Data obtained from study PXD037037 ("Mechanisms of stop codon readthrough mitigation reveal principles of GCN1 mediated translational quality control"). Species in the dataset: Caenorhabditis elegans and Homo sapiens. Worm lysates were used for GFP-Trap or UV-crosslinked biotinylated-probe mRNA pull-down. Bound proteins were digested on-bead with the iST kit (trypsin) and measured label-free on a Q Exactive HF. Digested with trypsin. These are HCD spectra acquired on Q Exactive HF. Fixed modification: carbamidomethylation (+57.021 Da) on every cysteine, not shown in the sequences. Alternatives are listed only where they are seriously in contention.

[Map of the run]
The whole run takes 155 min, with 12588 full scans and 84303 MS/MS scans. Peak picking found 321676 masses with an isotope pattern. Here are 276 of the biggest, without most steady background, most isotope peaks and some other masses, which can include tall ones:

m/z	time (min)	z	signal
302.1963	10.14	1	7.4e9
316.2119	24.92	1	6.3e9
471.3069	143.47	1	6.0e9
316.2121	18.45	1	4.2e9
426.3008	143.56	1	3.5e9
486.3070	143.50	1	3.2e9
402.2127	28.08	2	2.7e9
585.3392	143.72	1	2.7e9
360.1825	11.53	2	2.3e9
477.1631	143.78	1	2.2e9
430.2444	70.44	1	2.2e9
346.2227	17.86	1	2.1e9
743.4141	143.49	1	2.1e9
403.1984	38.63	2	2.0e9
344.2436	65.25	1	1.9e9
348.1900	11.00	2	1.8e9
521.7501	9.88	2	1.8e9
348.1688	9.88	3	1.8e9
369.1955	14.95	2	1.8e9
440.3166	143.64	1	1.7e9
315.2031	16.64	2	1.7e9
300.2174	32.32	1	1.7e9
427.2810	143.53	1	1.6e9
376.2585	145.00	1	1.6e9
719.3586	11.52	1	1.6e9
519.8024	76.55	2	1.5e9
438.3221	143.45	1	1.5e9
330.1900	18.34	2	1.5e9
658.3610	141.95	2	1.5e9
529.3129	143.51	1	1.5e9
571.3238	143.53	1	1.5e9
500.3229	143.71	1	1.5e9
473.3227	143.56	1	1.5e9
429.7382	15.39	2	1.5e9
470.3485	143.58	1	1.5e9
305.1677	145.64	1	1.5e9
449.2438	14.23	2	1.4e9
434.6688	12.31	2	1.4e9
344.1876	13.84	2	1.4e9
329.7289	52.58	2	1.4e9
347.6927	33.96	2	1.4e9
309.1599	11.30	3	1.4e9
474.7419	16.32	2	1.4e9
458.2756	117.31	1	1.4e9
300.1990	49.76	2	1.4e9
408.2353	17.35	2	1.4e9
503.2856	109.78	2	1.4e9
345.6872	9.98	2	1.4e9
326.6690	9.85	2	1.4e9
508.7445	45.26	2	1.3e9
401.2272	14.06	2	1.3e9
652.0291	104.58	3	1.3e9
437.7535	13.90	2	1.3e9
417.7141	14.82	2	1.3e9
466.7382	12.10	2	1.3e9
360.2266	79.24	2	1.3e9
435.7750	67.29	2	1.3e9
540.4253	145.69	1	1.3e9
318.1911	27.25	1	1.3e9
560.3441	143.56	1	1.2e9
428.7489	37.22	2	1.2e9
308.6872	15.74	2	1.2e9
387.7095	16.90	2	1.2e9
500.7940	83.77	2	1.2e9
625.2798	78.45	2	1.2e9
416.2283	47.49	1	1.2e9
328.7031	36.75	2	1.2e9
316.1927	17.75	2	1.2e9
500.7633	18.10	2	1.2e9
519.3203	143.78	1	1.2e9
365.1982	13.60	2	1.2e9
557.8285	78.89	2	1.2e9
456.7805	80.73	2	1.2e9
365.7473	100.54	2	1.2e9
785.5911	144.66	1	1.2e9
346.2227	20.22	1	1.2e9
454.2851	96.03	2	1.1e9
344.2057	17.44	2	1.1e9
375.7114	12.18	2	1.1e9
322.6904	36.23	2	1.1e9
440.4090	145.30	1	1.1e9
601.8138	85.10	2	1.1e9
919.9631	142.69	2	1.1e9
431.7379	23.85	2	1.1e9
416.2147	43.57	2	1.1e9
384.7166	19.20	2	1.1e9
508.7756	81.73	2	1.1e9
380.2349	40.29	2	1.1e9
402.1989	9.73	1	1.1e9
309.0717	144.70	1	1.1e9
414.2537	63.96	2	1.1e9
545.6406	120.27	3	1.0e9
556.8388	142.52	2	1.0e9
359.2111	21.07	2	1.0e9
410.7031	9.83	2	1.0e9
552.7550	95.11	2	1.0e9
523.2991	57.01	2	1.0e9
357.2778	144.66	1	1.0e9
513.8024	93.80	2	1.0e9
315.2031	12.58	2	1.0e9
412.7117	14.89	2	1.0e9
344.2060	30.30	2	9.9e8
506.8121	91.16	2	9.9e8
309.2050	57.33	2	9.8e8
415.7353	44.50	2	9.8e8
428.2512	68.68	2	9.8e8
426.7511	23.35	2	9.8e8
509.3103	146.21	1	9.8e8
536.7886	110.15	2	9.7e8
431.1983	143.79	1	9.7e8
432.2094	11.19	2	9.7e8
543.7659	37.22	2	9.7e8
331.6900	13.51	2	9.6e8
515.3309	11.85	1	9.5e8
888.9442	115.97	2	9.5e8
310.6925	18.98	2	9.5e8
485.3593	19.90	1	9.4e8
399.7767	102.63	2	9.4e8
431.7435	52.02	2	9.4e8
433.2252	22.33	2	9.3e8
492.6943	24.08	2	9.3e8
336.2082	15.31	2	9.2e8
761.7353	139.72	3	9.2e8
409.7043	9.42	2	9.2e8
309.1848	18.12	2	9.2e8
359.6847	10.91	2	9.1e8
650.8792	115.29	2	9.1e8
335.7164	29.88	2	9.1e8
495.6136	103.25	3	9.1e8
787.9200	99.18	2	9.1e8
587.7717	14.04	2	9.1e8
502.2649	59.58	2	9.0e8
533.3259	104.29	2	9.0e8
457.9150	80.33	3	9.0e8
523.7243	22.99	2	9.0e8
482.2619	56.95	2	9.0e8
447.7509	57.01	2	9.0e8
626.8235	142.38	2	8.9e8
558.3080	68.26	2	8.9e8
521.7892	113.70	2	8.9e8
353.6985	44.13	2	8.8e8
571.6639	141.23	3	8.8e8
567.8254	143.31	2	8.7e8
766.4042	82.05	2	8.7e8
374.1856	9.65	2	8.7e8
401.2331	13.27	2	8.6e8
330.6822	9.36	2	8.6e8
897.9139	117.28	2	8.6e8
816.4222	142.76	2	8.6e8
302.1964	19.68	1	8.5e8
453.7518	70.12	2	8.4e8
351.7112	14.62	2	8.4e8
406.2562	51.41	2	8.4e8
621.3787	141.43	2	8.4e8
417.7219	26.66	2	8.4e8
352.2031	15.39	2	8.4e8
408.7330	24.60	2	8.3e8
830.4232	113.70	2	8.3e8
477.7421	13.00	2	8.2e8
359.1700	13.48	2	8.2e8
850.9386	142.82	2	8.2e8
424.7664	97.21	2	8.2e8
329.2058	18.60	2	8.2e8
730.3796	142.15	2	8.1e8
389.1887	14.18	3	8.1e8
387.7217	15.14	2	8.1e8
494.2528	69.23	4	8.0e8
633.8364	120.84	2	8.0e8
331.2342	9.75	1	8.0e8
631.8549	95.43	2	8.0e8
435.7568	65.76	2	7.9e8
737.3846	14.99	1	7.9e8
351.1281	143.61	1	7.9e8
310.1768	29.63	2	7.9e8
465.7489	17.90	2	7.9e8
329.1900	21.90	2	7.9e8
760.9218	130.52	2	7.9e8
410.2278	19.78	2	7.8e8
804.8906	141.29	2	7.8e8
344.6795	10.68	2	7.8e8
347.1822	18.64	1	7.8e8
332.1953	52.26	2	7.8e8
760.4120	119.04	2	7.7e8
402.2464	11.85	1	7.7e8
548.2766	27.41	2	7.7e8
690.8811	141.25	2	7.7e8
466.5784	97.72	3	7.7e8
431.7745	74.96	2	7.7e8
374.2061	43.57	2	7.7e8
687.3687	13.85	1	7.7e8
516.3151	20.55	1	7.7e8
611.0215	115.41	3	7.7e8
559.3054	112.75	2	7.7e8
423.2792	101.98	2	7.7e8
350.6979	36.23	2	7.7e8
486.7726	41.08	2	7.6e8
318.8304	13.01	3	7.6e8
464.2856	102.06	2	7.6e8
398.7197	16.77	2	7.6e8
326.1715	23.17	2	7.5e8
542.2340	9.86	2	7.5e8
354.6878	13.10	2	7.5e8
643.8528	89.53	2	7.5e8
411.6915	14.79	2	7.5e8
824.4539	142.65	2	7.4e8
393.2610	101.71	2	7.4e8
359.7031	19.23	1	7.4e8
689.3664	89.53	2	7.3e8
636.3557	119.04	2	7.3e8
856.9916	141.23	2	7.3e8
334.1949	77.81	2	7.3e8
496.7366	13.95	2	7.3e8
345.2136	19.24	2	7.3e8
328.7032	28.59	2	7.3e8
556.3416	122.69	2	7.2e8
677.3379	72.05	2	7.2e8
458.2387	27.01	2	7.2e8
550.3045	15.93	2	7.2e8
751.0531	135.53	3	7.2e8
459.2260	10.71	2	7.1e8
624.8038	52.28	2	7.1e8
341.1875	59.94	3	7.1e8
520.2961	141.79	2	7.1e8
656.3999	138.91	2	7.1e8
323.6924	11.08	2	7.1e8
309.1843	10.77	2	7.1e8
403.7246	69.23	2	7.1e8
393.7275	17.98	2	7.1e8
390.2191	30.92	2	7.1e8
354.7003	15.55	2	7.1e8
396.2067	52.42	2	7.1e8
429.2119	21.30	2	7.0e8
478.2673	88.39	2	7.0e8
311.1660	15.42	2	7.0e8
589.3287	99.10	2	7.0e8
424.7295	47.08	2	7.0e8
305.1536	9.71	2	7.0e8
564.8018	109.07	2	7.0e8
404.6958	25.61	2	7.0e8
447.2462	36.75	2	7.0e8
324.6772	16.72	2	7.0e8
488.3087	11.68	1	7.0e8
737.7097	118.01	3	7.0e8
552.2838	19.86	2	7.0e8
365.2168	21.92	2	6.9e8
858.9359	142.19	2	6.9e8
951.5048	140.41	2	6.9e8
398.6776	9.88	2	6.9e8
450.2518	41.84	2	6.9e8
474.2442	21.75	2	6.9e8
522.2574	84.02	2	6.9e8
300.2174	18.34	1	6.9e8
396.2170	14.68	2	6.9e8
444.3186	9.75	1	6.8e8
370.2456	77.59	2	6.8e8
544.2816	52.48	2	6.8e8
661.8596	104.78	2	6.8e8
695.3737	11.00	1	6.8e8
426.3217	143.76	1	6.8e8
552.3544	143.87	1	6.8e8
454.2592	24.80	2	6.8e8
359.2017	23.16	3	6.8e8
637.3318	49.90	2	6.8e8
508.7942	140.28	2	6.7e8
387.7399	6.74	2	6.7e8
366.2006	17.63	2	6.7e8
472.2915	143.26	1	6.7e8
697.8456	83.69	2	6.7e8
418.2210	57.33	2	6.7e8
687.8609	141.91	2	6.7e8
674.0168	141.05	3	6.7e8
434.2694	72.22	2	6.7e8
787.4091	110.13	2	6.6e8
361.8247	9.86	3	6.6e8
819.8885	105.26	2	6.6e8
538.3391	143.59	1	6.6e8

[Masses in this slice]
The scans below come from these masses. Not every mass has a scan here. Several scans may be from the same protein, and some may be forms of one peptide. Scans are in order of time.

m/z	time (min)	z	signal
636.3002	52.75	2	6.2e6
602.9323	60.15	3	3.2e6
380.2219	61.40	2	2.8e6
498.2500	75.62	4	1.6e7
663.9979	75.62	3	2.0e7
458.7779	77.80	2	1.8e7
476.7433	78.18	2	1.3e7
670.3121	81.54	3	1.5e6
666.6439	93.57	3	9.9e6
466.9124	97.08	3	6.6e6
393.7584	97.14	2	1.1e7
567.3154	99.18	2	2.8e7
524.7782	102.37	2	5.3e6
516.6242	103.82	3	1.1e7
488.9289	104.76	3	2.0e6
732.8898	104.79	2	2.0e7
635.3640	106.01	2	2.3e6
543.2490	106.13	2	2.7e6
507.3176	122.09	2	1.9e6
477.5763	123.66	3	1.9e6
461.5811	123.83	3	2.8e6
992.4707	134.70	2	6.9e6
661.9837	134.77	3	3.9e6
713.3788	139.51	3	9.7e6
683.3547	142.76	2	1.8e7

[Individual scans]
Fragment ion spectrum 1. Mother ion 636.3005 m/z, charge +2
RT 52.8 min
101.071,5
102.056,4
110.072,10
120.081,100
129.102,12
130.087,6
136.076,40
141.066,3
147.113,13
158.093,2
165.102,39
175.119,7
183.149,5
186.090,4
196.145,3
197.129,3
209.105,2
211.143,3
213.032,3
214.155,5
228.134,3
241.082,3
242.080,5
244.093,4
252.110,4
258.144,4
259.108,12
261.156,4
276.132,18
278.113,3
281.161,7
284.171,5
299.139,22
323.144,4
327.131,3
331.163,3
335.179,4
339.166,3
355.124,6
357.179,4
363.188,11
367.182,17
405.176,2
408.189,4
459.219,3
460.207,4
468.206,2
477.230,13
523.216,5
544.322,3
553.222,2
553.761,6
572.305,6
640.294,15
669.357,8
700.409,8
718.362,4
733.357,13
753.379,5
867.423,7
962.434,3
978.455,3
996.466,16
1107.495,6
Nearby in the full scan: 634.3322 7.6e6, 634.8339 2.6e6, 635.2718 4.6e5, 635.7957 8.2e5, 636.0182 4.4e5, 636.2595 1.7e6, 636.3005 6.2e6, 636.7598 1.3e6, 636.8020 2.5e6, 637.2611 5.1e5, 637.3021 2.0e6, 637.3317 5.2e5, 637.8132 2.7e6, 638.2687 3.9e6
Interpretation: FQENLYNSEK
Estimated confidence: 99%
Not ruled out: none in contention
Source protein: Amidase domain-containing protein (faah-3, O45089)
Identified fragments: imm. Q at 101.071; imm. E at 102.056; imm. F at 120.081; y1-H2O at 129.102; y1-NH3 at 130.087; imm. Y at 136.076; y1 at 147.113; NL internal at 228.134; EN internal at 244.093; y2-H2O at 258.144; b2-NH3 at 259.108; b2 at 276.132; YN internal at 278.113; ENL-H2O internal at 339.166; ENL internal at 357.179; y3 at 363.188; b3 at 405.176; y4-H2O at 459.219; y4-NH3 at 460.207; y4 at 477.230; y9-H2O++ at 553.761; y5 at 640.294; y6 at 753.379; y7 at 867.423; y8-H2O at 978.455; y8 at 996.466

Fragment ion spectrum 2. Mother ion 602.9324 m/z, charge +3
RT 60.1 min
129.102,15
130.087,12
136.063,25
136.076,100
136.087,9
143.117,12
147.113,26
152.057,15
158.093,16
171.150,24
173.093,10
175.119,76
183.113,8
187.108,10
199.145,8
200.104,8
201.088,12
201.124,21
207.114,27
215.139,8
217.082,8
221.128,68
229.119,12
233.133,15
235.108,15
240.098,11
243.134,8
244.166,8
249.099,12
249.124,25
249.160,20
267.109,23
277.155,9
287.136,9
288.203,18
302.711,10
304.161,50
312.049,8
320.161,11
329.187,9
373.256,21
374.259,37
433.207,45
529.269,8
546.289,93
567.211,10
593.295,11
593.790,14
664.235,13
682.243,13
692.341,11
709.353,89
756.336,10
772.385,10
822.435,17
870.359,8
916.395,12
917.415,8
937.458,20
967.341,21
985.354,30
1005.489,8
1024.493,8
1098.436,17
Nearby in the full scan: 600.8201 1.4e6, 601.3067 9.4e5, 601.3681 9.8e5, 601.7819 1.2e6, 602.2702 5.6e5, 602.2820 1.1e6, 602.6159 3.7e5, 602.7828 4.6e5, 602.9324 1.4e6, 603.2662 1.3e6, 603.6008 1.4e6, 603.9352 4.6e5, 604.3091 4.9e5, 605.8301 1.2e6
Interpretation: EHNGEDTSDLYLEER
Estimated confidence: 99%
Not ruled out: none in contention
Source protein: Importin N-terminal domain-containing protein (xpo-1, Q23089)
Identified fragments: imm. Y at 136.076; y1-NH3 at 158.093; y1 at 175.119; DL-CO internal at 201.124; LE-CO internal at 215.139; DT internal at 217.082; DL internal at 229.119; LE internal at 243.134; b2-H2O at 249.099; LY-CO internal at 249.160; b2 at 267.109; LY internal at 277.155; y2-NH3 at 287.136; y2 at 304.161; y3 at 433.207; y4-NH3 at 529.269; y4 at 546.289; b5 at 567.211; b6-H2O at 664.235; b6 at 682.243; y5 at 709.353; y6 at 822.435; y7 at 937.458; b9-H2O at 967.341; b9 at 985.354; y8 at 1024.493; b10 at 1098.436

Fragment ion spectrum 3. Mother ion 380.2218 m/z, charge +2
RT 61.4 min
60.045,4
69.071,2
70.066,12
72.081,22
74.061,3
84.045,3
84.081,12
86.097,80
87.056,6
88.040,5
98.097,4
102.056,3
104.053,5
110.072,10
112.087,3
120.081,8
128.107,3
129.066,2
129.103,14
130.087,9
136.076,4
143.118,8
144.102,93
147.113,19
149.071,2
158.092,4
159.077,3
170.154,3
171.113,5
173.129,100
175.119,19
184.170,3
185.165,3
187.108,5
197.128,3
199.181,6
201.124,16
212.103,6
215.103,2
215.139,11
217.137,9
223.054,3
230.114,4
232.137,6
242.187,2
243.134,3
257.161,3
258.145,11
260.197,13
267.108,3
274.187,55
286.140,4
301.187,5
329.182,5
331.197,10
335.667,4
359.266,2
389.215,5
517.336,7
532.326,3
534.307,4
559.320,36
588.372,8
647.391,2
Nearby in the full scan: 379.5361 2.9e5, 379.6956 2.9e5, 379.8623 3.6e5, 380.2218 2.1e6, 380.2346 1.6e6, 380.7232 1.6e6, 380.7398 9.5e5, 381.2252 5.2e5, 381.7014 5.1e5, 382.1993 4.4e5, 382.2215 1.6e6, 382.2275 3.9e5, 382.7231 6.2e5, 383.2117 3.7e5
Interpretation: SLGIDVR
Estimated confidence: 50%
Not ruled out: SLGLDVR (25%); something else (25%)
Source protein: Proteasome subunit alpha type-6 (pas-1, O17586) (or a close relative), if the peptide is right
Identified fragments (best match): a1 at 60.045; imm. V at 72.081; imm. L/I at 86.097; imm. D at 88.040; imm. R-NH3 at 112.087; LG-CO internal at 143.118; y1-NH3 at 158.092; LG internal at 171.113; a2 at 173.129; y1 at 175.119; DV-CO internal at 187.108; b2 at 201.124; DV internal at 215.103; y2-NH3 at 257.161; b3 at 258.145; y2 at 274.187; GID internal at 286.140; y3 at 389.215; y5 at 559.320

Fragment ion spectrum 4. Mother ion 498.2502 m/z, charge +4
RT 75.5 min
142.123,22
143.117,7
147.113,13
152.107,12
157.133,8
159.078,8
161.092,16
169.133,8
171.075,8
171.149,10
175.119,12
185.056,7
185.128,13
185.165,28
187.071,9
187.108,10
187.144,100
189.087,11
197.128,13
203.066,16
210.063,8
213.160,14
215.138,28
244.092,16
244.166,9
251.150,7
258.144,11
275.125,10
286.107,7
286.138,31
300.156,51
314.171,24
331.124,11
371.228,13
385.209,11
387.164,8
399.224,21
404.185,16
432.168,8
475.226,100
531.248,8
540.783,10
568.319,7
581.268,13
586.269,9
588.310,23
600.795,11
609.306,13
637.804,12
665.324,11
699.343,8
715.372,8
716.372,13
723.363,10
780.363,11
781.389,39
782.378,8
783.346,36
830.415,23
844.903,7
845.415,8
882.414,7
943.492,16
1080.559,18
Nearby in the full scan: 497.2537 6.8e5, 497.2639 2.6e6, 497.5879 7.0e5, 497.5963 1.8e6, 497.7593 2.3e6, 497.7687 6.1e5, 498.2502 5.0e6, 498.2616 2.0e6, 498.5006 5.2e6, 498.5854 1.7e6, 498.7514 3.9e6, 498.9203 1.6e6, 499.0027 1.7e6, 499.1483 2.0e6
Interpretation: LTSDQVEHHLNQIANRD
Estimated confidence: 99%
Not ruled out: none in contention
Source protein: Proteasome subunit alpha type-6 (pas-1, O17586)
Identified fragments: IA-CO internal at 157.133; TS-CO internal at 161.092; TS-H2O internal at 171.075; SD-H2O internal at 185.056; IA internal at 185.128; a2 at 187.144; TS internal at 189.087; b2-H2O at 197.128; SD internal at 203.066; b2 at 215.138; DQ internal at 244.092; HL internal at 251.150; HH internal at 275.125; SDQ internal at 331.124; y3-NH3 at 387.164; y3 at 404.185; TSDQ internal at 432.168; y4 at 475.226; y9++ at 540.783; y5 at 588.310; y10-NH3++ at 600.795; y10++ at 609.306; b11++ at 637.804; y11-NH3++ at 665.324; y6-NH3 at 699.343; y6 at 716.372; y12++ at 723.363; y7 at 830.415; y14++ at 844.903; y8 at 943.492; y9 at 1080.559

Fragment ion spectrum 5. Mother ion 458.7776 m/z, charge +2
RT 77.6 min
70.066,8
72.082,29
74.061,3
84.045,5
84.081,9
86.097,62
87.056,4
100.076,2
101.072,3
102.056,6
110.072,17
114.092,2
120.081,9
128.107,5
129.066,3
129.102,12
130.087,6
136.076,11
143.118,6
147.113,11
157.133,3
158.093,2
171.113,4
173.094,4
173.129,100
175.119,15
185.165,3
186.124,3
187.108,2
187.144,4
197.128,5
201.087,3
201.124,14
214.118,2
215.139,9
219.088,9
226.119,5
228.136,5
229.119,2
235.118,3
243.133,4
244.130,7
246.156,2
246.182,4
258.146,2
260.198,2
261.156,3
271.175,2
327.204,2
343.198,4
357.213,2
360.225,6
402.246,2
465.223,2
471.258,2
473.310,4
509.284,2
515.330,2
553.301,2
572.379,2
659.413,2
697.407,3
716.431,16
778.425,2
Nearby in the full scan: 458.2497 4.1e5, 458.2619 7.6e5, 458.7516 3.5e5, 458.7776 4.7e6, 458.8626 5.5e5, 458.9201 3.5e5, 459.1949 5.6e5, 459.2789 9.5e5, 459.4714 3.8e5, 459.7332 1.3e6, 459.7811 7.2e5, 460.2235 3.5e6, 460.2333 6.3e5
Interpretation: SIGSVLNVK
Estimated confidence: 99%
Not ruled out: none in contention
Source protein: P-type domain-containing protein (aagr-2, Q21750)
Identified fragments: imm. V at 72.082; imm. K-NH3 at 84.081; imm. L/I at 86.097; imm. N at 87.056; y1-H2O at 129.102; y1-NH3 at 130.087; IG-CO internal at 143.118; y1 at 147.113; IG internal at 171.113; a2 at 173.129; NV-CO internal at 186.124; SV internal at 187.108; b2 at 201.124; NV internal at 214.118; GSV-H2O internal at 226.119; LN internal at 228.136; GSV internal at 244.130; y2 at 246.182; b3 at 258.146; VLN internal at 327.204; y3-NH3 at 343.198; IGSV internal at 357.213; y3 at 360.225; y4 at 473.310; y5 at 572.379; y6 at 659.413; y7 at 716.431

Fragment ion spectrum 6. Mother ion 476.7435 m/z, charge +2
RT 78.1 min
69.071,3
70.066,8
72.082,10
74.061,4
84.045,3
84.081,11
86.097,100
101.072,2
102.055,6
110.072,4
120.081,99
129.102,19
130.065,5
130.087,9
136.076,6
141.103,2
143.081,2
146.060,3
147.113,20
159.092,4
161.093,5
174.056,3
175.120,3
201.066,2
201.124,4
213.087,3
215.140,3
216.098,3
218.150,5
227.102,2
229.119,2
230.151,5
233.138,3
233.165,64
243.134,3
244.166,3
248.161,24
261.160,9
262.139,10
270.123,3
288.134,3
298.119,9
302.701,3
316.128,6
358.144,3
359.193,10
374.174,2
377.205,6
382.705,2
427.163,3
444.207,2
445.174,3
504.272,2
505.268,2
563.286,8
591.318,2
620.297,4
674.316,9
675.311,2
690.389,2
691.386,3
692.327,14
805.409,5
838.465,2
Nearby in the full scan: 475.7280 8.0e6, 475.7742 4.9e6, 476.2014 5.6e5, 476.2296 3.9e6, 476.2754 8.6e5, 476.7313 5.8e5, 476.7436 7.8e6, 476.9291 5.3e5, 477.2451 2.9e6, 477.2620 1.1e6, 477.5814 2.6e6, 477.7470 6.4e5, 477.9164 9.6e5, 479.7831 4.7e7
Interpretation: FIEWETK
Estimated confidence: 99%
Not ruled out: none in contention
Source protein: P-type domain-containing protein (aagr-2, Q21750)
Identified fragments: imm. T at 74.061; imm. E-H2O at 84.045; imm. K-NH3 at 84.081; imm. L/I at 86.097; imm. E at 102.055; imm. F at 120.081; y1-H2O at 129.102; y1-NH3 at 130.087; y1 at 147.113; imm. W at 159.092; IE-CO internal at 215.140; y2-H2O at 230.151; a2 at 233.165; IE internal at 243.134; y2 at 248.161; b2 at 261.160; EW-CO internal at 288.134; EW-H2O internal at 298.119; EW internal at 316.128; y3-H2O at 359.193; y3 at 377.205; EWE-H2O internal at 427.163; EWE internal at 445.174; y4 at 563.286; y5-H2O at 674.316; y5 at 692.327; y6 at 805.409

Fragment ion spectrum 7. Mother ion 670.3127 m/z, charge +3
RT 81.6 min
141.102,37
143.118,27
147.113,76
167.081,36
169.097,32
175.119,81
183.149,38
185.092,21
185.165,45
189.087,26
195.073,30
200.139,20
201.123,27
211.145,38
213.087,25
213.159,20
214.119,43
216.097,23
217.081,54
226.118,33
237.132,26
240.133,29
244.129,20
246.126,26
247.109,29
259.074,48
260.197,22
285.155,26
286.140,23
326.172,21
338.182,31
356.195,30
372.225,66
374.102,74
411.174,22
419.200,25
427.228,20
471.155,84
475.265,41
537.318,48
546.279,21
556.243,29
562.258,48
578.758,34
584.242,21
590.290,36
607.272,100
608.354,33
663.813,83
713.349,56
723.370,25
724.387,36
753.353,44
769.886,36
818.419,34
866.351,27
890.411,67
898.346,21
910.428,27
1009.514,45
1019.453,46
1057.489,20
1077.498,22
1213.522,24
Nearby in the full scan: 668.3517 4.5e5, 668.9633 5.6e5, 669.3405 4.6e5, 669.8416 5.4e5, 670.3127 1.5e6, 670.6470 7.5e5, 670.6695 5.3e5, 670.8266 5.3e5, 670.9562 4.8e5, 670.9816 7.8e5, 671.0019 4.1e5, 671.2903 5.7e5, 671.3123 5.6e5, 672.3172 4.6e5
Interpretation: no confident match

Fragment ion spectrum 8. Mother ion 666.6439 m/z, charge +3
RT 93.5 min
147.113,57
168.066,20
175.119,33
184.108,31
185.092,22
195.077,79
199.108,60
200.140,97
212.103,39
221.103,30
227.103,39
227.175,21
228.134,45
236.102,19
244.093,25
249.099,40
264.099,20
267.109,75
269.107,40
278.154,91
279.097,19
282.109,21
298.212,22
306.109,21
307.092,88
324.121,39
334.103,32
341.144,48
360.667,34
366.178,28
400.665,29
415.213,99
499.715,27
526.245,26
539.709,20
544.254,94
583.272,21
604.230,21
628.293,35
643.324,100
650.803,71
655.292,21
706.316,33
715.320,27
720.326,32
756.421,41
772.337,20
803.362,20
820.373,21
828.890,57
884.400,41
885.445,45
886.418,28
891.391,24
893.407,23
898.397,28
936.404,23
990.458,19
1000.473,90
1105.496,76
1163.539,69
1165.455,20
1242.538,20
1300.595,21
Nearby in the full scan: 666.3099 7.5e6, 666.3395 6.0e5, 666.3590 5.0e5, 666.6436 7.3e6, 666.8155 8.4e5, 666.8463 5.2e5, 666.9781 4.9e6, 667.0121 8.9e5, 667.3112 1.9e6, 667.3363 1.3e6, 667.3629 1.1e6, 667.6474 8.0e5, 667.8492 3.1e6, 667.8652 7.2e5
Interpretation: NPENIEHYDELVEHMK isolated at M+1
Estimated confidence: 99%
Not ruled out: none in contention
Source protein: Alpha-1,3/1,6-mannosyltransferase ALG2 (algn-2, Q19265)
Identified fragments: y1 at 147.113; a2 at 184.108; b2-NH3 at 195.077; PE-CO internal at 199.108; NI-CO internal at 200.140; b2 at 212.103; PE internal at 227.103; NI internal at 228.134; EN internal at 244.093; EH-H2O internal at 249.099; EH internal at 267.109; HM internal at 269.107; y2 at 278.154; YD internal at 279.097; b3-NH3 at 324.121; b3 at 341.144; VEH internal at 366.178; y3 at 415.213; y4-H2O at 526.245; y4 at 544.254; PENIE internal at 583.272; y15+++ at 628.293; y5 at 643.324; y10++ at 650.803; y11-H2O++ at 706.316; y11++ at 715.320; PENIEH internal at 720.326; y13-NH3++ at 820.373; y13++ at 828.890; y14-H2O++ at 884.400; y7 at 885.445; y14++ at 893.407; y8 at 1000.473; y9 at 1163.539; y10 at 1300.595

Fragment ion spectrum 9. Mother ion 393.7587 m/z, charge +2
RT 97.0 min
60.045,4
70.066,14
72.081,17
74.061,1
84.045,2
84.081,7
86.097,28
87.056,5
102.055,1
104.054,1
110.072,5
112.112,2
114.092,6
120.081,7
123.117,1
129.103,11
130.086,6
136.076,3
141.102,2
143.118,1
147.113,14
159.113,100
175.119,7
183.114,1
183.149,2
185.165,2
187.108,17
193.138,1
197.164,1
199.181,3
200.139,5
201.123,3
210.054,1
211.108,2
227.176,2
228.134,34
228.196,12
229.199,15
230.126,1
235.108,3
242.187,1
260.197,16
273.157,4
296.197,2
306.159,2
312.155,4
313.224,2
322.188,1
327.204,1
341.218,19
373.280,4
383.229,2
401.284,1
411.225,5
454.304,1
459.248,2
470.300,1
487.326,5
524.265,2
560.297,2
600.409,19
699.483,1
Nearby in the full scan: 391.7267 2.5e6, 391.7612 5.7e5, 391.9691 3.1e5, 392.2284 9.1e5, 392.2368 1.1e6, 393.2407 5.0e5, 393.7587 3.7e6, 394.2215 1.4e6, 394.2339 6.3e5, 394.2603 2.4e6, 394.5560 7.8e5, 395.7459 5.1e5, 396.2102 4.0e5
Interpretation: SVLNILK
Estimated confidence: 99%
Not ruled out: none in contention
Source protein: Importin N-terminal domain-containing protein (xpo-1, Q23089)
Identified fragments: a1 at 60.045; imm. V at 72.081; imm. K-NH3 at 84.081; imm. L/I at 86.097; imm. N at 87.056; y1-H2O at 129.103; y1-NH3 at 130.086; y1 at 147.113; a2 at 159.113; b2 at 187.108; IL-CO internal at 199.181; LN-CO internal at 200.139; IL internal at 227.176; LN internal at 228.134; y2-H2O at 242.187; y2 at 260.197; VLN internal at 327.204; LNI internal at 341.218; y3 at 373.280; LNIL internal at 454.304; y4-NH3 at 470.300; y4 at 487.326; y5 at 600.409; y6 at 699.483

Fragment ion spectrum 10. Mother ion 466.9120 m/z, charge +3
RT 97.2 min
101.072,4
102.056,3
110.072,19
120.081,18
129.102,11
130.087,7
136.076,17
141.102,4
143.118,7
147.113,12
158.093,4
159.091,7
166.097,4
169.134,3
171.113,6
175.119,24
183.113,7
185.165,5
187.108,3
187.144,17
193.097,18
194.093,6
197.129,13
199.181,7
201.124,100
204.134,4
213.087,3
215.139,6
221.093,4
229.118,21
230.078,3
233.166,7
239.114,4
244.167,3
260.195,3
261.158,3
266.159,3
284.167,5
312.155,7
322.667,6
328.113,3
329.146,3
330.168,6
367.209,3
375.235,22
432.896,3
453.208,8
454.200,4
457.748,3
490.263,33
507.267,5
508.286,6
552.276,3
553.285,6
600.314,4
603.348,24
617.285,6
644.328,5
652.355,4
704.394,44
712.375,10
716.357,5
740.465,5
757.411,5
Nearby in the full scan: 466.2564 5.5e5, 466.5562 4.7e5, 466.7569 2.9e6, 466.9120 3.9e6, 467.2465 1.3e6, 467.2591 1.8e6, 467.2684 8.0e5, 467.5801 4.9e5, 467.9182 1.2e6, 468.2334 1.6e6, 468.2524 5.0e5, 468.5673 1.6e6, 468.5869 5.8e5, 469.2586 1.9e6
Interpretation: QLNDVLVWM[Oxidation]HK
Estimated confidence: 90%
Not ruled out: none in contention
Source protein: legumain (lgmn-1, G5EBF4)
Identified fragments: a1 at 101.072; imm. H at 110.072; y1-H2O at 129.102; y1-NH3 at 130.087; y1 at 147.113; imm. W at 159.091; y2-H2O at 266.159; y2 at 284.167; y3-CH4SO at 367.209; b4-H2O at 453.208; b4-NH3 at 454.200; b5-H2O at 552.276; y4-CH4SO at 553.285; y4 at 617.285; y5-CH4SO at 652.355; y5 at 716.357

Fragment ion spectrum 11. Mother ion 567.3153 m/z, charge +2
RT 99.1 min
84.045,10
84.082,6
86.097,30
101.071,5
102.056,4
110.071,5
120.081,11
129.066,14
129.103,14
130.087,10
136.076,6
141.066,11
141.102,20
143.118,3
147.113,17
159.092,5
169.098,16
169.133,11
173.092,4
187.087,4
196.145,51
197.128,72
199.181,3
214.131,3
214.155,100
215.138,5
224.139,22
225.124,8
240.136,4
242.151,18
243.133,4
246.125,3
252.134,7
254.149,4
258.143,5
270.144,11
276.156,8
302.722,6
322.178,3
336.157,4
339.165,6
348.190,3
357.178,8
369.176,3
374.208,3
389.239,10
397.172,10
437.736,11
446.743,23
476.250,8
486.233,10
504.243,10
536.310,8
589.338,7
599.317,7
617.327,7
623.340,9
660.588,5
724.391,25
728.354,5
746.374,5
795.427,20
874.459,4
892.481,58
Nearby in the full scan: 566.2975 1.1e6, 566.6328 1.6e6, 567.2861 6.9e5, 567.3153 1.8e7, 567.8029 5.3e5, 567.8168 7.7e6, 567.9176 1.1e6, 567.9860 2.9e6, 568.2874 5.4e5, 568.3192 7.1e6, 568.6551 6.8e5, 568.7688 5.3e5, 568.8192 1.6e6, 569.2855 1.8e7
Interpretation: QLPATSFLEK
Estimated confidence: 99%
Not ruled out: none in contention
Source protein: Proteasome subunit alpha type-6 (pas-1, O17586)
Identified fragments: imm. E-H2O at 84.045; imm. K-NH3 at 84.082; imm. L/I at 86.097; a1 at 101.071; imm. E at 102.056; imm. F at 120.081; y1-H2O at 129.103; y1-NH3 at 130.087; PA-CO internal at 141.102; y1 at 147.113; PA internal at 169.098; AT internal at 173.092; a2 at 214.155; LE-CO internal at 215.138; b2-H2O at 224.139; b2-NH3 at 225.124; b2 at 242.151; LE internal at 243.133; PAT-H2O internal at 252.134; y2-H2O at 258.143; PAT internal at 270.144; y2 at 276.156; b3-NH3 at 322.178; TSF internal at 336.157; SFL internal at 348.190; PATS internal at 357.178; y3 at 389.239; y8-H2O++ at 437.736; y8++ at 446.743; PATSF internal at 504.243; y4 at 536.310; PATSFL internal at 617.327; y5 at 623.340; y6 at 724.391; y7 at 795.427; y8 at 892.481

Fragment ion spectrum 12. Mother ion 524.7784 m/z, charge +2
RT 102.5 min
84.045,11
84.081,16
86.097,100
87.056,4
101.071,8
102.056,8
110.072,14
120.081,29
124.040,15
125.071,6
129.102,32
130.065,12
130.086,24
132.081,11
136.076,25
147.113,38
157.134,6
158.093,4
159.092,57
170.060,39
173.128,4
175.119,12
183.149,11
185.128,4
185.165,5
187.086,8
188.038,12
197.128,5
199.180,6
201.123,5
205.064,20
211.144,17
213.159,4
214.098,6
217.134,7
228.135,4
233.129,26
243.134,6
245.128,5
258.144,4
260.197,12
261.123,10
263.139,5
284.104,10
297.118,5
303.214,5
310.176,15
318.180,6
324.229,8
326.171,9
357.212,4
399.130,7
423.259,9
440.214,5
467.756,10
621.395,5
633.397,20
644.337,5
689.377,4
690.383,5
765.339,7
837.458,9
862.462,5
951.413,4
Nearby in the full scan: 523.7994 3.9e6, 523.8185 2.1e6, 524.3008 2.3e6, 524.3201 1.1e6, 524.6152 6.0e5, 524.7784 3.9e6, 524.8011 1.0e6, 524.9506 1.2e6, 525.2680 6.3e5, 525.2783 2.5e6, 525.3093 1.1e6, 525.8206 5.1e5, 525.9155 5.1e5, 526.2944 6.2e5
Interpretation: WNDPLLYK
Estimated confidence: 99%
Not ruled out: none in contention
Source protein: Amidase domain-containing protein (faah-3, O45089)
Identified fragments: imm. K-NH3 at 84.081; imm. L/I at 86.097; imm. N at 87.056; y1-H2O at 129.102; y1-NH3 at 130.086; imm. Y at 136.076; y1 at 147.113; imm. W at 159.092; b2-NH3 at 284.104; y2 at 310.176; PLL internal at 324.229; DPL internal at 326.171; b3-NH3 at 399.130; y3 at 423.259; NDPL internal at 440.214; y5 at 633.397; y7 at 862.462

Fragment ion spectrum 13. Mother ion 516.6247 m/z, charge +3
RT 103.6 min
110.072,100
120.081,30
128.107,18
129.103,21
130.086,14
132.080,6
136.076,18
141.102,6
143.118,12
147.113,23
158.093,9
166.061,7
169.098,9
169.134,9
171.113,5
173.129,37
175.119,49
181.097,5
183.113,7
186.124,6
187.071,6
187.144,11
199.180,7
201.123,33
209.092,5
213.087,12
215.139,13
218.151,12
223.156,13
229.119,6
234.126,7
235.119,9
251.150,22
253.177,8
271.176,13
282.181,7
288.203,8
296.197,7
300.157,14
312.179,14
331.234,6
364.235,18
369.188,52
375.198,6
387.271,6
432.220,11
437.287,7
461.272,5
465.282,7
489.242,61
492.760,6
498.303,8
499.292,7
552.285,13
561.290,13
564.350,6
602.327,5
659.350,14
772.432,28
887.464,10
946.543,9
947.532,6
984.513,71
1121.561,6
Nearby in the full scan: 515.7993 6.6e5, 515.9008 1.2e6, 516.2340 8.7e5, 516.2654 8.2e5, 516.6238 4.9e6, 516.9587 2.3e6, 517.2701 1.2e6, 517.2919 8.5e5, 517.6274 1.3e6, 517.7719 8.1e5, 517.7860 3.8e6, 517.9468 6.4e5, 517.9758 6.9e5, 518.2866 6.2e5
Interpretation: VTILHPDLGIGGAER
Estimated confidence: 99%
Not ruled out: none in contention
Source protein: Alpha-1,3/1,6-mannosyltransferase ALG2 (algn-2, Q19265)
Identified fragments: imm. H at 110.072; LG-CO internal at 143.118; y1-NH3 at 158.093; LG internal at 171.113; a2 at 173.129; y1 at 175.119; b2-H2O at 183.113; TI-CO internal at 187.144; b2 at 201.123; PD internal at 213.087; TI internal at 215.139; LH-CO internal at 223.156; DL internal at 229.119; HP internal at 235.119; LH internal at 251.150; b3-H2O at 296.197; ILH internal at 364.235; y3 at 375.198; y4 at 432.220; TILH internal at 465.282; y5 at 489.242; y10++ at 492.760; y11-H2O++ at 552.285; y11++ at 561.290; b5 at 564.350; y6 at 602.327; y7 at 659.350; y8 at 772.432; y9 at 887.464; b9 at 946.543; y10 at 984.513

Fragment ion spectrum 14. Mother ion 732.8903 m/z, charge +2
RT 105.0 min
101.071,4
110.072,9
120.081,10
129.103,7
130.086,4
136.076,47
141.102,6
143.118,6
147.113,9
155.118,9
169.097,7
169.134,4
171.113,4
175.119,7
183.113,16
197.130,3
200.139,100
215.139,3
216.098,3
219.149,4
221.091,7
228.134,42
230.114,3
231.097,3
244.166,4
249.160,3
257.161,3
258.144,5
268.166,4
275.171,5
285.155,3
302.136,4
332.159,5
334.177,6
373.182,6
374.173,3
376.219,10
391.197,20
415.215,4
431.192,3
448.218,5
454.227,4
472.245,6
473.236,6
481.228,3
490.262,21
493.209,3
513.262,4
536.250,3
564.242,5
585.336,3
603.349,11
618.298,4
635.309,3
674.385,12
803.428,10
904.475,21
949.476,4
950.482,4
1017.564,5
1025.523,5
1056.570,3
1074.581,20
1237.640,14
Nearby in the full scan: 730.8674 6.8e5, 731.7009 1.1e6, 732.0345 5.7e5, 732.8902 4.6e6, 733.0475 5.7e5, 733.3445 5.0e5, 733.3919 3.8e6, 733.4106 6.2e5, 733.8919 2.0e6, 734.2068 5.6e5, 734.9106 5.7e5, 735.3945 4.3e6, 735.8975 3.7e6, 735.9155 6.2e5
Interpretation: NLYGLTEAINTQK
Estimated confidence: 99%
Not ruled out: none in contention
Source protein: P-type domain-containing protein (aagr-2, Q21750)
Identified fragments: imm. Q at 101.071; y1-H2O at 129.103; y1-NH3 at 130.086; imm. Y at 136.076; GL-CO internal at 143.118; y1 at 147.113; GL internal at 171.113; LT-H2O internal at 197.130; a2 at 200.139; LT internal at 215.139; NT internal at 216.098; YG internal at 221.091; b2 at 228.134; TQ internal at 230.114; TE internal at 231.097; y2-H2O at 257.161; y2-NH3 at 258.144; y2 at 275.171; TEA internal at 302.136; LYG internal at 334.177; b3-H2O at 373.182; b3-NH3 at 374.173; y3 at 376.219; b3 at 391.197; b4-NH3 at 431.192; b4 at 448.218; y4-H2O at 472.245; y4-NH3 at 473.236; y4 at 490.262; y5-H2O at 585.336; y5 at 603.349; y6 at 674.385; y7 at 803.428; y8 at 904.475; y9 at 1017.564; y10-H2O at 1056.570; y10 at 1074.581; y11 at 1237.640

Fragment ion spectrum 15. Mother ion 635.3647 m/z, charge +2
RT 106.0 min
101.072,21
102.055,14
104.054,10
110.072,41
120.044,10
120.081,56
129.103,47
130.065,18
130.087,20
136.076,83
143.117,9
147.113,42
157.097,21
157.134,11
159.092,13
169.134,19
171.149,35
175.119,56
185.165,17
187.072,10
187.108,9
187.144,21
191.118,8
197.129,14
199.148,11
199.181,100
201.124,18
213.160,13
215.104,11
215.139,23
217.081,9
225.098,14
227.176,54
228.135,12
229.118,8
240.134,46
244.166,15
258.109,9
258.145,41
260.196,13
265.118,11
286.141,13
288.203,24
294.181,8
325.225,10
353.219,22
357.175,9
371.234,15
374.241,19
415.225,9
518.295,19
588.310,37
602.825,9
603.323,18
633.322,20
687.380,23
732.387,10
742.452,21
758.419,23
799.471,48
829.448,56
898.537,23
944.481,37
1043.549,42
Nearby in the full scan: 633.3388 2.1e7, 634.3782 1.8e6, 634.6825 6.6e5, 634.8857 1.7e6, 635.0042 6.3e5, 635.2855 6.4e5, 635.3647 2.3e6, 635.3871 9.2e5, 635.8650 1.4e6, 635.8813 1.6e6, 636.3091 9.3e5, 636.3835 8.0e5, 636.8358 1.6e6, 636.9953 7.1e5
Interpretation: LIVDAAVGLQDR
Estimated confidence: 99%
Not ruled out: none in contention
Source protein: Alpha-1,3/1,6-mannosyltransferase ALG2 (algn-2, Q19265)
Identified fragments: imm. Q at 101.072; y1 at 175.119; a2 at 199.181; b2 at 227.176; AVG internal at 228.135; DAA internal at 258.109; VDA internal at 286.141; LQD internal at 357.175; y5 at 588.310; y6 at 687.380; y7 at 758.419; y8 at 829.448; y9 at 944.481; y10 at 1043.549

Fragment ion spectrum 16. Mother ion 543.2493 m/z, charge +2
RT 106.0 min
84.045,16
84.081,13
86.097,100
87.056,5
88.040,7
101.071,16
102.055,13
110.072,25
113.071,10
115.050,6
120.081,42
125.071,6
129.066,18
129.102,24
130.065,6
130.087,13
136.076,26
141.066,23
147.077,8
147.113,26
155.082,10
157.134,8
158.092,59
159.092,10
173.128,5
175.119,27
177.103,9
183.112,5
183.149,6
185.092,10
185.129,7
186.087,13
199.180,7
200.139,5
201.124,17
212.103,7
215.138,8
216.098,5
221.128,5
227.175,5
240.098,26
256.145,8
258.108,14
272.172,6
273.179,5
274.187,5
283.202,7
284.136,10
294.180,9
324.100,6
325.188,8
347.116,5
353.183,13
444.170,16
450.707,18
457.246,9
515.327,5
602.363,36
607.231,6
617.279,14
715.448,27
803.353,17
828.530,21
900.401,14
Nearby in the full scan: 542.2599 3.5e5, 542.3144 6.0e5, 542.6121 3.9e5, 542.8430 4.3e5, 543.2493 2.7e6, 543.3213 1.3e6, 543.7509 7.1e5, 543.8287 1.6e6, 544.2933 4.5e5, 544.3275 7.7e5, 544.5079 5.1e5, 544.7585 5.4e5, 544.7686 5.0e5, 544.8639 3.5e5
Interpretation: NAPWCYFK
Estimated confidence: 99%
Not ruled out: none in contention
Source protein: P-type domain-containing protein (aagr-2, Q21750)
Identified fragments: imm. K-NH3 at 84.081; a1 at 87.056; imm. F at 120.081; y1-H2O at 129.102; y1-NH3 at 130.087; imm. Y at 136.076; y1 at 147.113; a2 at 158.092; imm. W at 159.092; b2 at 186.087; y2 at 294.180; PWC internal at 444.170; y6++ at 450.707; y3 at 457.246; PWCY internal at 607.231; y4 at 617.279; y5 at 803.353; y6 at 900.401
Probable co-eluting peptide: EQLLSQLVR (2+, m/z 543.32): y1 at 175.119; b2 at 258.108; y2 at 274.187; y4 at 515.327; y5 at 602.363; y6 at 715.448; y7 at 828.530

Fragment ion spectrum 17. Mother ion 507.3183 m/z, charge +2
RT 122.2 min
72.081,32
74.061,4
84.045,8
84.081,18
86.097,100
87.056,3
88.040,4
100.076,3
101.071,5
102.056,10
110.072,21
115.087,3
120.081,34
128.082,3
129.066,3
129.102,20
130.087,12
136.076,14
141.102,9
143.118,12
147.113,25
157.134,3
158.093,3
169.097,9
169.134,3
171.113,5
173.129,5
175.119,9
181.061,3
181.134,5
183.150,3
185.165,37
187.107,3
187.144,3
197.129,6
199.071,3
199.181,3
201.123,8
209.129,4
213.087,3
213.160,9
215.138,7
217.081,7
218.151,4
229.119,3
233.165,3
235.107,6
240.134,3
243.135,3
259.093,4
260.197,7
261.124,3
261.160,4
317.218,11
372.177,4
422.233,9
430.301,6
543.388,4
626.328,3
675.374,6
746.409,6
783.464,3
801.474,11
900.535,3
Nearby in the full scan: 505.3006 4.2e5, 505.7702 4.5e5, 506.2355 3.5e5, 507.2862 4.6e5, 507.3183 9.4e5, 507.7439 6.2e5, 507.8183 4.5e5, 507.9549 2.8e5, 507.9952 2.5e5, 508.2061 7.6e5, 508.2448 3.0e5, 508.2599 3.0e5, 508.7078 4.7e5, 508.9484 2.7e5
Interpretation: LVEEILGLK
Estimated confidence: 99%
Not ruled out: none in contention
Source protein: Serum response factor-binding protein 1 (CELE_F18C12.3, G5EFM7)
Identified fragments: imm. V at 72.081; imm. E-H2O at 84.045; imm. K-NH3 at 84.081; imm. L/I at 86.097; imm. E at 102.056; y1-H2O at 129.102; y1-NH3 at 130.087; LG-CO internal at 143.118; y1 at 147.113; LG internal at 171.113; a2 at 185.165; VE-CO internal at 201.123; b2 at 213.160; EI-CO internal at 215.138; VE internal at 229.119; EI internal at 243.135; EE internal at 259.093; y2 at 260.197; y3 at 317.218; EEI internal at 372.177; y4 at 430.301; y5 at 543.388; y7-H2O at 783.464; y7 at 801.474; y8 at 900.535

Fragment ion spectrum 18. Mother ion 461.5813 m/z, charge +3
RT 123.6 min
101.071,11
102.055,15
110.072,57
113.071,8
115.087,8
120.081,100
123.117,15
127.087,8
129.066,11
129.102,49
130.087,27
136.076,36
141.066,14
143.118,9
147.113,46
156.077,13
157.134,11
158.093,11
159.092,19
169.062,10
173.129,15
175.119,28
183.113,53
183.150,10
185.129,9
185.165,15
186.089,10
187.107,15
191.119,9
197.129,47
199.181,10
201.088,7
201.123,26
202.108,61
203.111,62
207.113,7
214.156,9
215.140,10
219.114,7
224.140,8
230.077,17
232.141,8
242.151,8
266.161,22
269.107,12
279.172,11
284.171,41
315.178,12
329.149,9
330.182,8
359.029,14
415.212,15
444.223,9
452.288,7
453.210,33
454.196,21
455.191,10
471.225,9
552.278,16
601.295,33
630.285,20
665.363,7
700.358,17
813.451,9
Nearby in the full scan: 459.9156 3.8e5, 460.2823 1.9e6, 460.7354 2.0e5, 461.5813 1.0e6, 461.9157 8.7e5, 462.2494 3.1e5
Against scan 10, this peptide measures about 15.99 Da lighter. Shared peaks include scan 10's y1 and y2. Shifted by that mass: that scan's y4 to 601.295, y5 to 700.358.
Interpretation: QLNDVLVWMHK
Estimated confidence: 99%
Not ruled out: none in contention
Source protein: legumain (lgmn-1, G5EBF4)
Identified fragments: a1 at 101.071; imm. H at 110.072; y1-H2O at 129.102; y1-NH3 at 130.087; y1 at 147.113; imm. W at 159.092; a2 at 214.156; b2-H2O at 224.140; b2 at 242.151; y2-H2O at 266.161; y2 at 284.171; y3 at 415.212; b4-H2O at 453.210; b4-NH3 at 454.196; b4 at 471.225; b5-H2O at 552.278; y4 at 601.295; b6-H2O at 665.363; y5 at 700.358; y6 at 813.451

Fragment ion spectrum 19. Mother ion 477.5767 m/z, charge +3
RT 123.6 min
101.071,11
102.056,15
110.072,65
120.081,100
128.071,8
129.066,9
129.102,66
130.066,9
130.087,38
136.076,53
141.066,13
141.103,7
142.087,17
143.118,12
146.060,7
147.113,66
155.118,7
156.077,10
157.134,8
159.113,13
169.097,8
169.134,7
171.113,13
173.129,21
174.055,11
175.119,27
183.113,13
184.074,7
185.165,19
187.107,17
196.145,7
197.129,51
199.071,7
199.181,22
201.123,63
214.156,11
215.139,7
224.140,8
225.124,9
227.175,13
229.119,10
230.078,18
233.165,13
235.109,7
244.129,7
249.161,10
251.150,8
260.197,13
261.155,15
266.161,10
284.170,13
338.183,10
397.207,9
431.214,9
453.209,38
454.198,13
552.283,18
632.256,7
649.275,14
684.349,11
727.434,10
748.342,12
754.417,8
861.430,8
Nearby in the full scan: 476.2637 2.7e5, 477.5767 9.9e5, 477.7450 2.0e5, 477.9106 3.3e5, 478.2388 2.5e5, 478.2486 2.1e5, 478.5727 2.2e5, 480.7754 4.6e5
Relative to scan 10, the neutral mass is about 31.99 Da heavier. Shared peaks include scan 10's y1 and y2. Moved by the same mass: scan 10's y4 to 649.275, y5 to 748.342.
Interpretation: QLNDVLVW[Dioxidation]M[Oxidation]HK
Estimated confidence: 90%
Not ruled out: none in contention
Source protein: legumain (lgmn-1, G5EBF4)
Identified fragments: a1 at 101.071; imm. H at 110.072; y1-H2O at 129.102; y1-NH3 at 130.087; y1 at 147.113; a2 at 214.156; b2-H2O at 224.140; b2-NH3 at 225.124; y2-H2O at 266.161; y2 at 284.170; b3-H2O at 338.183; y3 at 431.214; b4-H2O at 453.209; b4-NH3 at 454.198; b5-H2O at 552.283; y4-NH3 at 632.256; y4 at 649.275; y5-CH4SO at 684.349; y5 at 748.342; y6 at 861.430

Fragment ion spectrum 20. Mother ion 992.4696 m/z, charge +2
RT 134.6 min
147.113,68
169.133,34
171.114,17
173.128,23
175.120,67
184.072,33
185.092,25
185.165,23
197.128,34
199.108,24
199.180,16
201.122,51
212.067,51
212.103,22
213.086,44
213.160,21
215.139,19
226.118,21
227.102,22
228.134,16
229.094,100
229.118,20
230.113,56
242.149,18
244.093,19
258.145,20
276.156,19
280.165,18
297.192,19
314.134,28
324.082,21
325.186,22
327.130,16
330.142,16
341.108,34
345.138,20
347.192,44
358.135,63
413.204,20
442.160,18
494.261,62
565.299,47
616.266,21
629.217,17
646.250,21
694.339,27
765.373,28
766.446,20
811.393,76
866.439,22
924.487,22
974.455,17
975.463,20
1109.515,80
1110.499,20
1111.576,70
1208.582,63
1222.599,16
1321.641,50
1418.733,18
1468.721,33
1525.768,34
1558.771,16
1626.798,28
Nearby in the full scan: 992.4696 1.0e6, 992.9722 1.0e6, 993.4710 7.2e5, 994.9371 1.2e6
Interpretation: NNETGFLVDQTAEAFAEK
Estimated confidence: 99%
Not ruled out: none in contention
Source protein: Alpha-1,3/1,6-mannosyltransferase ALG2 (algn-2, Q19265)
Identified fragments: y1 at 147.113; LV-CO internal at 185.165; b2-NH3 at 212.067; QT-H2O internal at 212.103; LV internal at 213.160; b2 at 229.094; QT internal at 230.113; NE internal at 244.093; y2-H2O at 258.145; y2 at 276.156; NET-H2O internal at 327.130; a3 at 330.142; b3-NH3 at 341.108; NET internal at 345.138; y3 at 347.192; b3 at 358.135; b4-NH3 at 442.160; y4 at 494.261; y5 at 565.299; b6-NH3 at 646.250; y6 at 694.339; y7 at 765.373; y8 at 866.439; y10 at 1109.515; y11 at 1208.582; y12 at 1321.641; y13 at 1468.721; y14 at 1525.768; y15 at 1626.798

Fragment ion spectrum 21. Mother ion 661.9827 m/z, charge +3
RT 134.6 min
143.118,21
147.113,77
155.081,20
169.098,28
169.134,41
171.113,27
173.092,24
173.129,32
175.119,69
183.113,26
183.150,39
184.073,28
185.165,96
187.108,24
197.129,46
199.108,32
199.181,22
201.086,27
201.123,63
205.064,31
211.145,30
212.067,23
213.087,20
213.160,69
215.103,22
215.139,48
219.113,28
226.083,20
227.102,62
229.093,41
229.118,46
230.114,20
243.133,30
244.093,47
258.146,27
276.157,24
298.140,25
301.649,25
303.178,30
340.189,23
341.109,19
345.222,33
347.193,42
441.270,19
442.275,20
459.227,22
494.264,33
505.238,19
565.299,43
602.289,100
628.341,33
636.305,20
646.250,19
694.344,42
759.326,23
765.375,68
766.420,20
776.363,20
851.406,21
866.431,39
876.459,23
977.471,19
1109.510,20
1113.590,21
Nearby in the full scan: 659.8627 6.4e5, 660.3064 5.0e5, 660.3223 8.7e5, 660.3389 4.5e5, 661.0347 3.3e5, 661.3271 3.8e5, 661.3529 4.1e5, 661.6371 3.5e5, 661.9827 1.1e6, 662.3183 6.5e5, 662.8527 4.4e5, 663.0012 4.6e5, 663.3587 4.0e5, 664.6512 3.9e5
Same neutral mass as scan 20, at another charge and at about the same time. Recurring here: that scan's y2, y3, y4, y5, y6, y7, y8 and y10.
Interpretation: NNETGFLVDQTAEAFAEK
Estimated confidence: 99%
Not ruled out: none in contention
Source protein: Alpha-1,3/1,6-mannosyltransferase ALG2 (algn-2, Q19265)
Identified fragments: y1 at 147.113; b2-NH3 at 212.067; b2 at 229.093; y2-H2O at 258.146; y2 at 276.157; b3-NH3 at 341.109; y3 at 347.193; y4 at 494.264; y5 at 565.299; b6-NH3 at 646.250; y6 at 694.344; b7-NH3 at 759.326; y7 at 765.375; b7 at 776.363; y8 at 866.431; y9-NH3 at 977.471; y10 at 1109.510

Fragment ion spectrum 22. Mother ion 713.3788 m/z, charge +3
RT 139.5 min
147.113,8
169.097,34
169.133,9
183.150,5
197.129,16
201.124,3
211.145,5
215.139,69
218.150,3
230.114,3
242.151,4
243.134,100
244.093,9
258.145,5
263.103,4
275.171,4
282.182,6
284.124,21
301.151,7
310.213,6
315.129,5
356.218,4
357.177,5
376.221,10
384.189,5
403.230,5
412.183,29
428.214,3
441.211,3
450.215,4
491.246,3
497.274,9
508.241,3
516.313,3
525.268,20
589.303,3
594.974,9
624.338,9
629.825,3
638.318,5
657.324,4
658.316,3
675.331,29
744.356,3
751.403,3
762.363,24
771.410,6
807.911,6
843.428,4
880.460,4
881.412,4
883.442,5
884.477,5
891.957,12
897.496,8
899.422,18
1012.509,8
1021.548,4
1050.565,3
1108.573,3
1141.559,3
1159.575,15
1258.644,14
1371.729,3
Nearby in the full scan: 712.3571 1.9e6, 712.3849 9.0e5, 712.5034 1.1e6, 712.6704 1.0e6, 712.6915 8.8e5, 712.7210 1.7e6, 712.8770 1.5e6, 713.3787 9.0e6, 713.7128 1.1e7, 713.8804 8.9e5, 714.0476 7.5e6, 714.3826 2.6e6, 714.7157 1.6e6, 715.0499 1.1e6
Interpretation: LELPADQIVFLHSPSDTQK
Estimated confidence: 99%
Not ruled out: none in contention
Source protein: Alpha-1,3/1,6-mannosyltransferase ALG2 (algn-2, Q19265)
Identified fragments: y1 at 147.113; PA internal at 169.097; LP-CO internal at 183.150; LP internal at 211.145; a2 at 215.139; TQ internal at 230.114; QI internal at 242.151; b2 at 243.134; DQ internal at 244.093; y2-NH3 at 258.145; y2 at 275.171; LPA internal at 282.182; PAD internal at 284.124; ADQ internal at 315.129; b3 at 356.218; DQI internal at 357.177; y3 at 376.221; PADQ internal at 412.183; ADQI internal at 428.214; y8-H2O++ at 441.211; y8++ at 450.215; y4 at 491.246; PADQI internal at 525.268; y16+++ at 594.974; PADQIV internal at 624.338; y11++ at 629.825; y6-H2O at 657.324; y6 at 675.331; y7-H2O at 744.356; y7 at 762.363; y14++ at 807.911; y15++ at 843.428; y8-H2O at 881.412; y16-NH3++ at 883.442; y16++ at 891.957; y8 at 899.422; y9 at 1012.509; y10-H2O at 1141.559; y10 at 1159.575; y11 at 1258.644; y12 at 1371.729

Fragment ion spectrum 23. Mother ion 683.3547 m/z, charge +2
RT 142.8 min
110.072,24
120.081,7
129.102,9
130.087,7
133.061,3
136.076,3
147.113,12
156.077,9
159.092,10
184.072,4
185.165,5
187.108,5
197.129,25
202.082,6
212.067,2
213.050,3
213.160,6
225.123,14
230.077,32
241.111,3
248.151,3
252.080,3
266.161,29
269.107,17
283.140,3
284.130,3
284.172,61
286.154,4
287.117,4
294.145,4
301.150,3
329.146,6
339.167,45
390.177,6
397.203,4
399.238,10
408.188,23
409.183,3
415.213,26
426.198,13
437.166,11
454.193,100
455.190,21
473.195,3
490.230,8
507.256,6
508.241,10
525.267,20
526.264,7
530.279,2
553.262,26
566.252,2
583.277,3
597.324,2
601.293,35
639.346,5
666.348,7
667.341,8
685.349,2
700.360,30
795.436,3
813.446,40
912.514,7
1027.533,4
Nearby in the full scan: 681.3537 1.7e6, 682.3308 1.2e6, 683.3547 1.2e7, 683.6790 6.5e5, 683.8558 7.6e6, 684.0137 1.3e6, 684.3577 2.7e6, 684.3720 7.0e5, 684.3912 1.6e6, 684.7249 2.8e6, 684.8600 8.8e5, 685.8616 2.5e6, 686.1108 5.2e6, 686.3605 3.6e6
Relative to scan 18, this peptide measures about 17.03 Da lighter. The peaks in common include that scan's y1, y2, y3, y4, y5 and y6. Shifted by that mass: that scan's b2 to 225.123, b4 to 454.193.
Interpretation: [Gln->pyro-Glu]-QLNDVLVWMHK
Estimated confidence: 99%
Not ruled out: none in contention
Source protein: legumain (lgmn-1, G5EBF4)
Identified fragments: imm. H at 110.072; y1-H2O at 129.102; y1-NH3 at 130.087; y1 at 147.113; imm. W at 159.092; VL-CO internal at 185.165; a2 at 197.129; ND-CO internal at 202.082; VL internal at 213.160; b2 at 225.123; ND internal at 230.077; MH-CO internal at 241.111; y2-H2O at 266.161; MH internal at 269.107; y2 at 284.172; VW internal at 286.154; NDV internal at 329.146; b3 at 339.167; y3-H2O at 397.203; LVW internal at 399.238; y3 at 415.213; a4 at 426.198; b4-NH3 at 437.166; b4 at 454.193; a5 at 525.267; LVWM internal at 530.279; b5 at 553.262; y4-H2O at 583.277; y4 at 601.293; b6 at 666.348; y5 at 700.360; y6 at 813.446; y7 at 912.514; y8 at 1027.533

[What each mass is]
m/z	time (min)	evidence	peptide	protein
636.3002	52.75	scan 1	FQENLYNSEK	faah-3
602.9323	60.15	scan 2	EHNGEDTSDLYLEER	xpo-1
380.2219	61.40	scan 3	SLGIDVR (uncertain)	pas-1 (or a close relative), if the peptide is right
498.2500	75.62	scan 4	LTSDQVEHHLNQIANRD	pas-1
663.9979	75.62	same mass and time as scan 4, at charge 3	LTSDQVEHHLNQIANRD	pas-1
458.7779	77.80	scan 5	SIGSVLNVK	aagr-2
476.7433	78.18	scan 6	FIEWETK	aagr-2
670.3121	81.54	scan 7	unknown	-
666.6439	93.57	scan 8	NPENIEHYDELVEHMK isolated at M+1	algn-2
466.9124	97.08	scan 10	QLNDVLVWM[Oxidation]HK	lgmn-1
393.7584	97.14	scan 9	SVLNILK	xpo-1
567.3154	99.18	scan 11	QLPATSFLEK	pas-1
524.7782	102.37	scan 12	WNDPLLYK	faah-3
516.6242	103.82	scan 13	VTILHPDLGIGGAER	algn-2
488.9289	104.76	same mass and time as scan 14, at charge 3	NLYGLTEAINTQK	aagr-2
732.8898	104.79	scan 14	NLYGLTEAINTQK	aagr-2
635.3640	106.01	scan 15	LIVDAAVGLQDR	algn-2
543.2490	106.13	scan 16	NAPWCYFK	aagr-2
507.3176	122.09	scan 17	LVEEILGLK	Serum response factor-binding protein 1 (G5EFM7)
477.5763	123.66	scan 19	QLNDVLVW[Dioxidation]M[Oxidation]HK	lgmn-1
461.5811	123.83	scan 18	QLNDVLVWMHK	lgmn-1
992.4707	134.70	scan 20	NNETGFLVDQTAEAFAEK	algn-2
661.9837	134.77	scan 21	NNETGFLVDQTAEAFAEK	algn-2
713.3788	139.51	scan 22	LELPADQIVFLHSPSDTQK	algn-2
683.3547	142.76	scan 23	[Gln->pyro-Glu]-QLNDVLVWMHK	lgmn-1

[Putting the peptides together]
- Scans 1 and 12: 2 peptides of Amidase domain-containing protein (faah-3, O45089). These scans cover residues 293-300 and 310-319 of its 570 residues.
- Scans 2 and 9: 2 peptides of Importin N-terminal domain-containing protein (xpo-1, Q23089). These scans cover residues 697-703 and 1037-1051 of its 1080 residues.
- Scans 4 and 11: 2 peptides of Proteasome subunit alpha type-6 (pas-1, O17586). These scans cover residues 172-181 and 230-246 of its 246 residues. Scan 3 may belong here too.
- Scans 5, 6, 14 and 16: 4 peptides of P-type domain-containing protein (aagr-2, Q21750). These scans cover residues 50-57, 97-105, 390-396 and 544-556 of its 955 residues.
- Scans 8, 13, 15, 20, 21 and 22: 5 peptides of Alpha-1,3/1,6-mannosyltransferase ALG2 (algn-2, Q19265). These scans cover residues 4-30, 258-273, 275-293 and 340-357 of its 400 residues.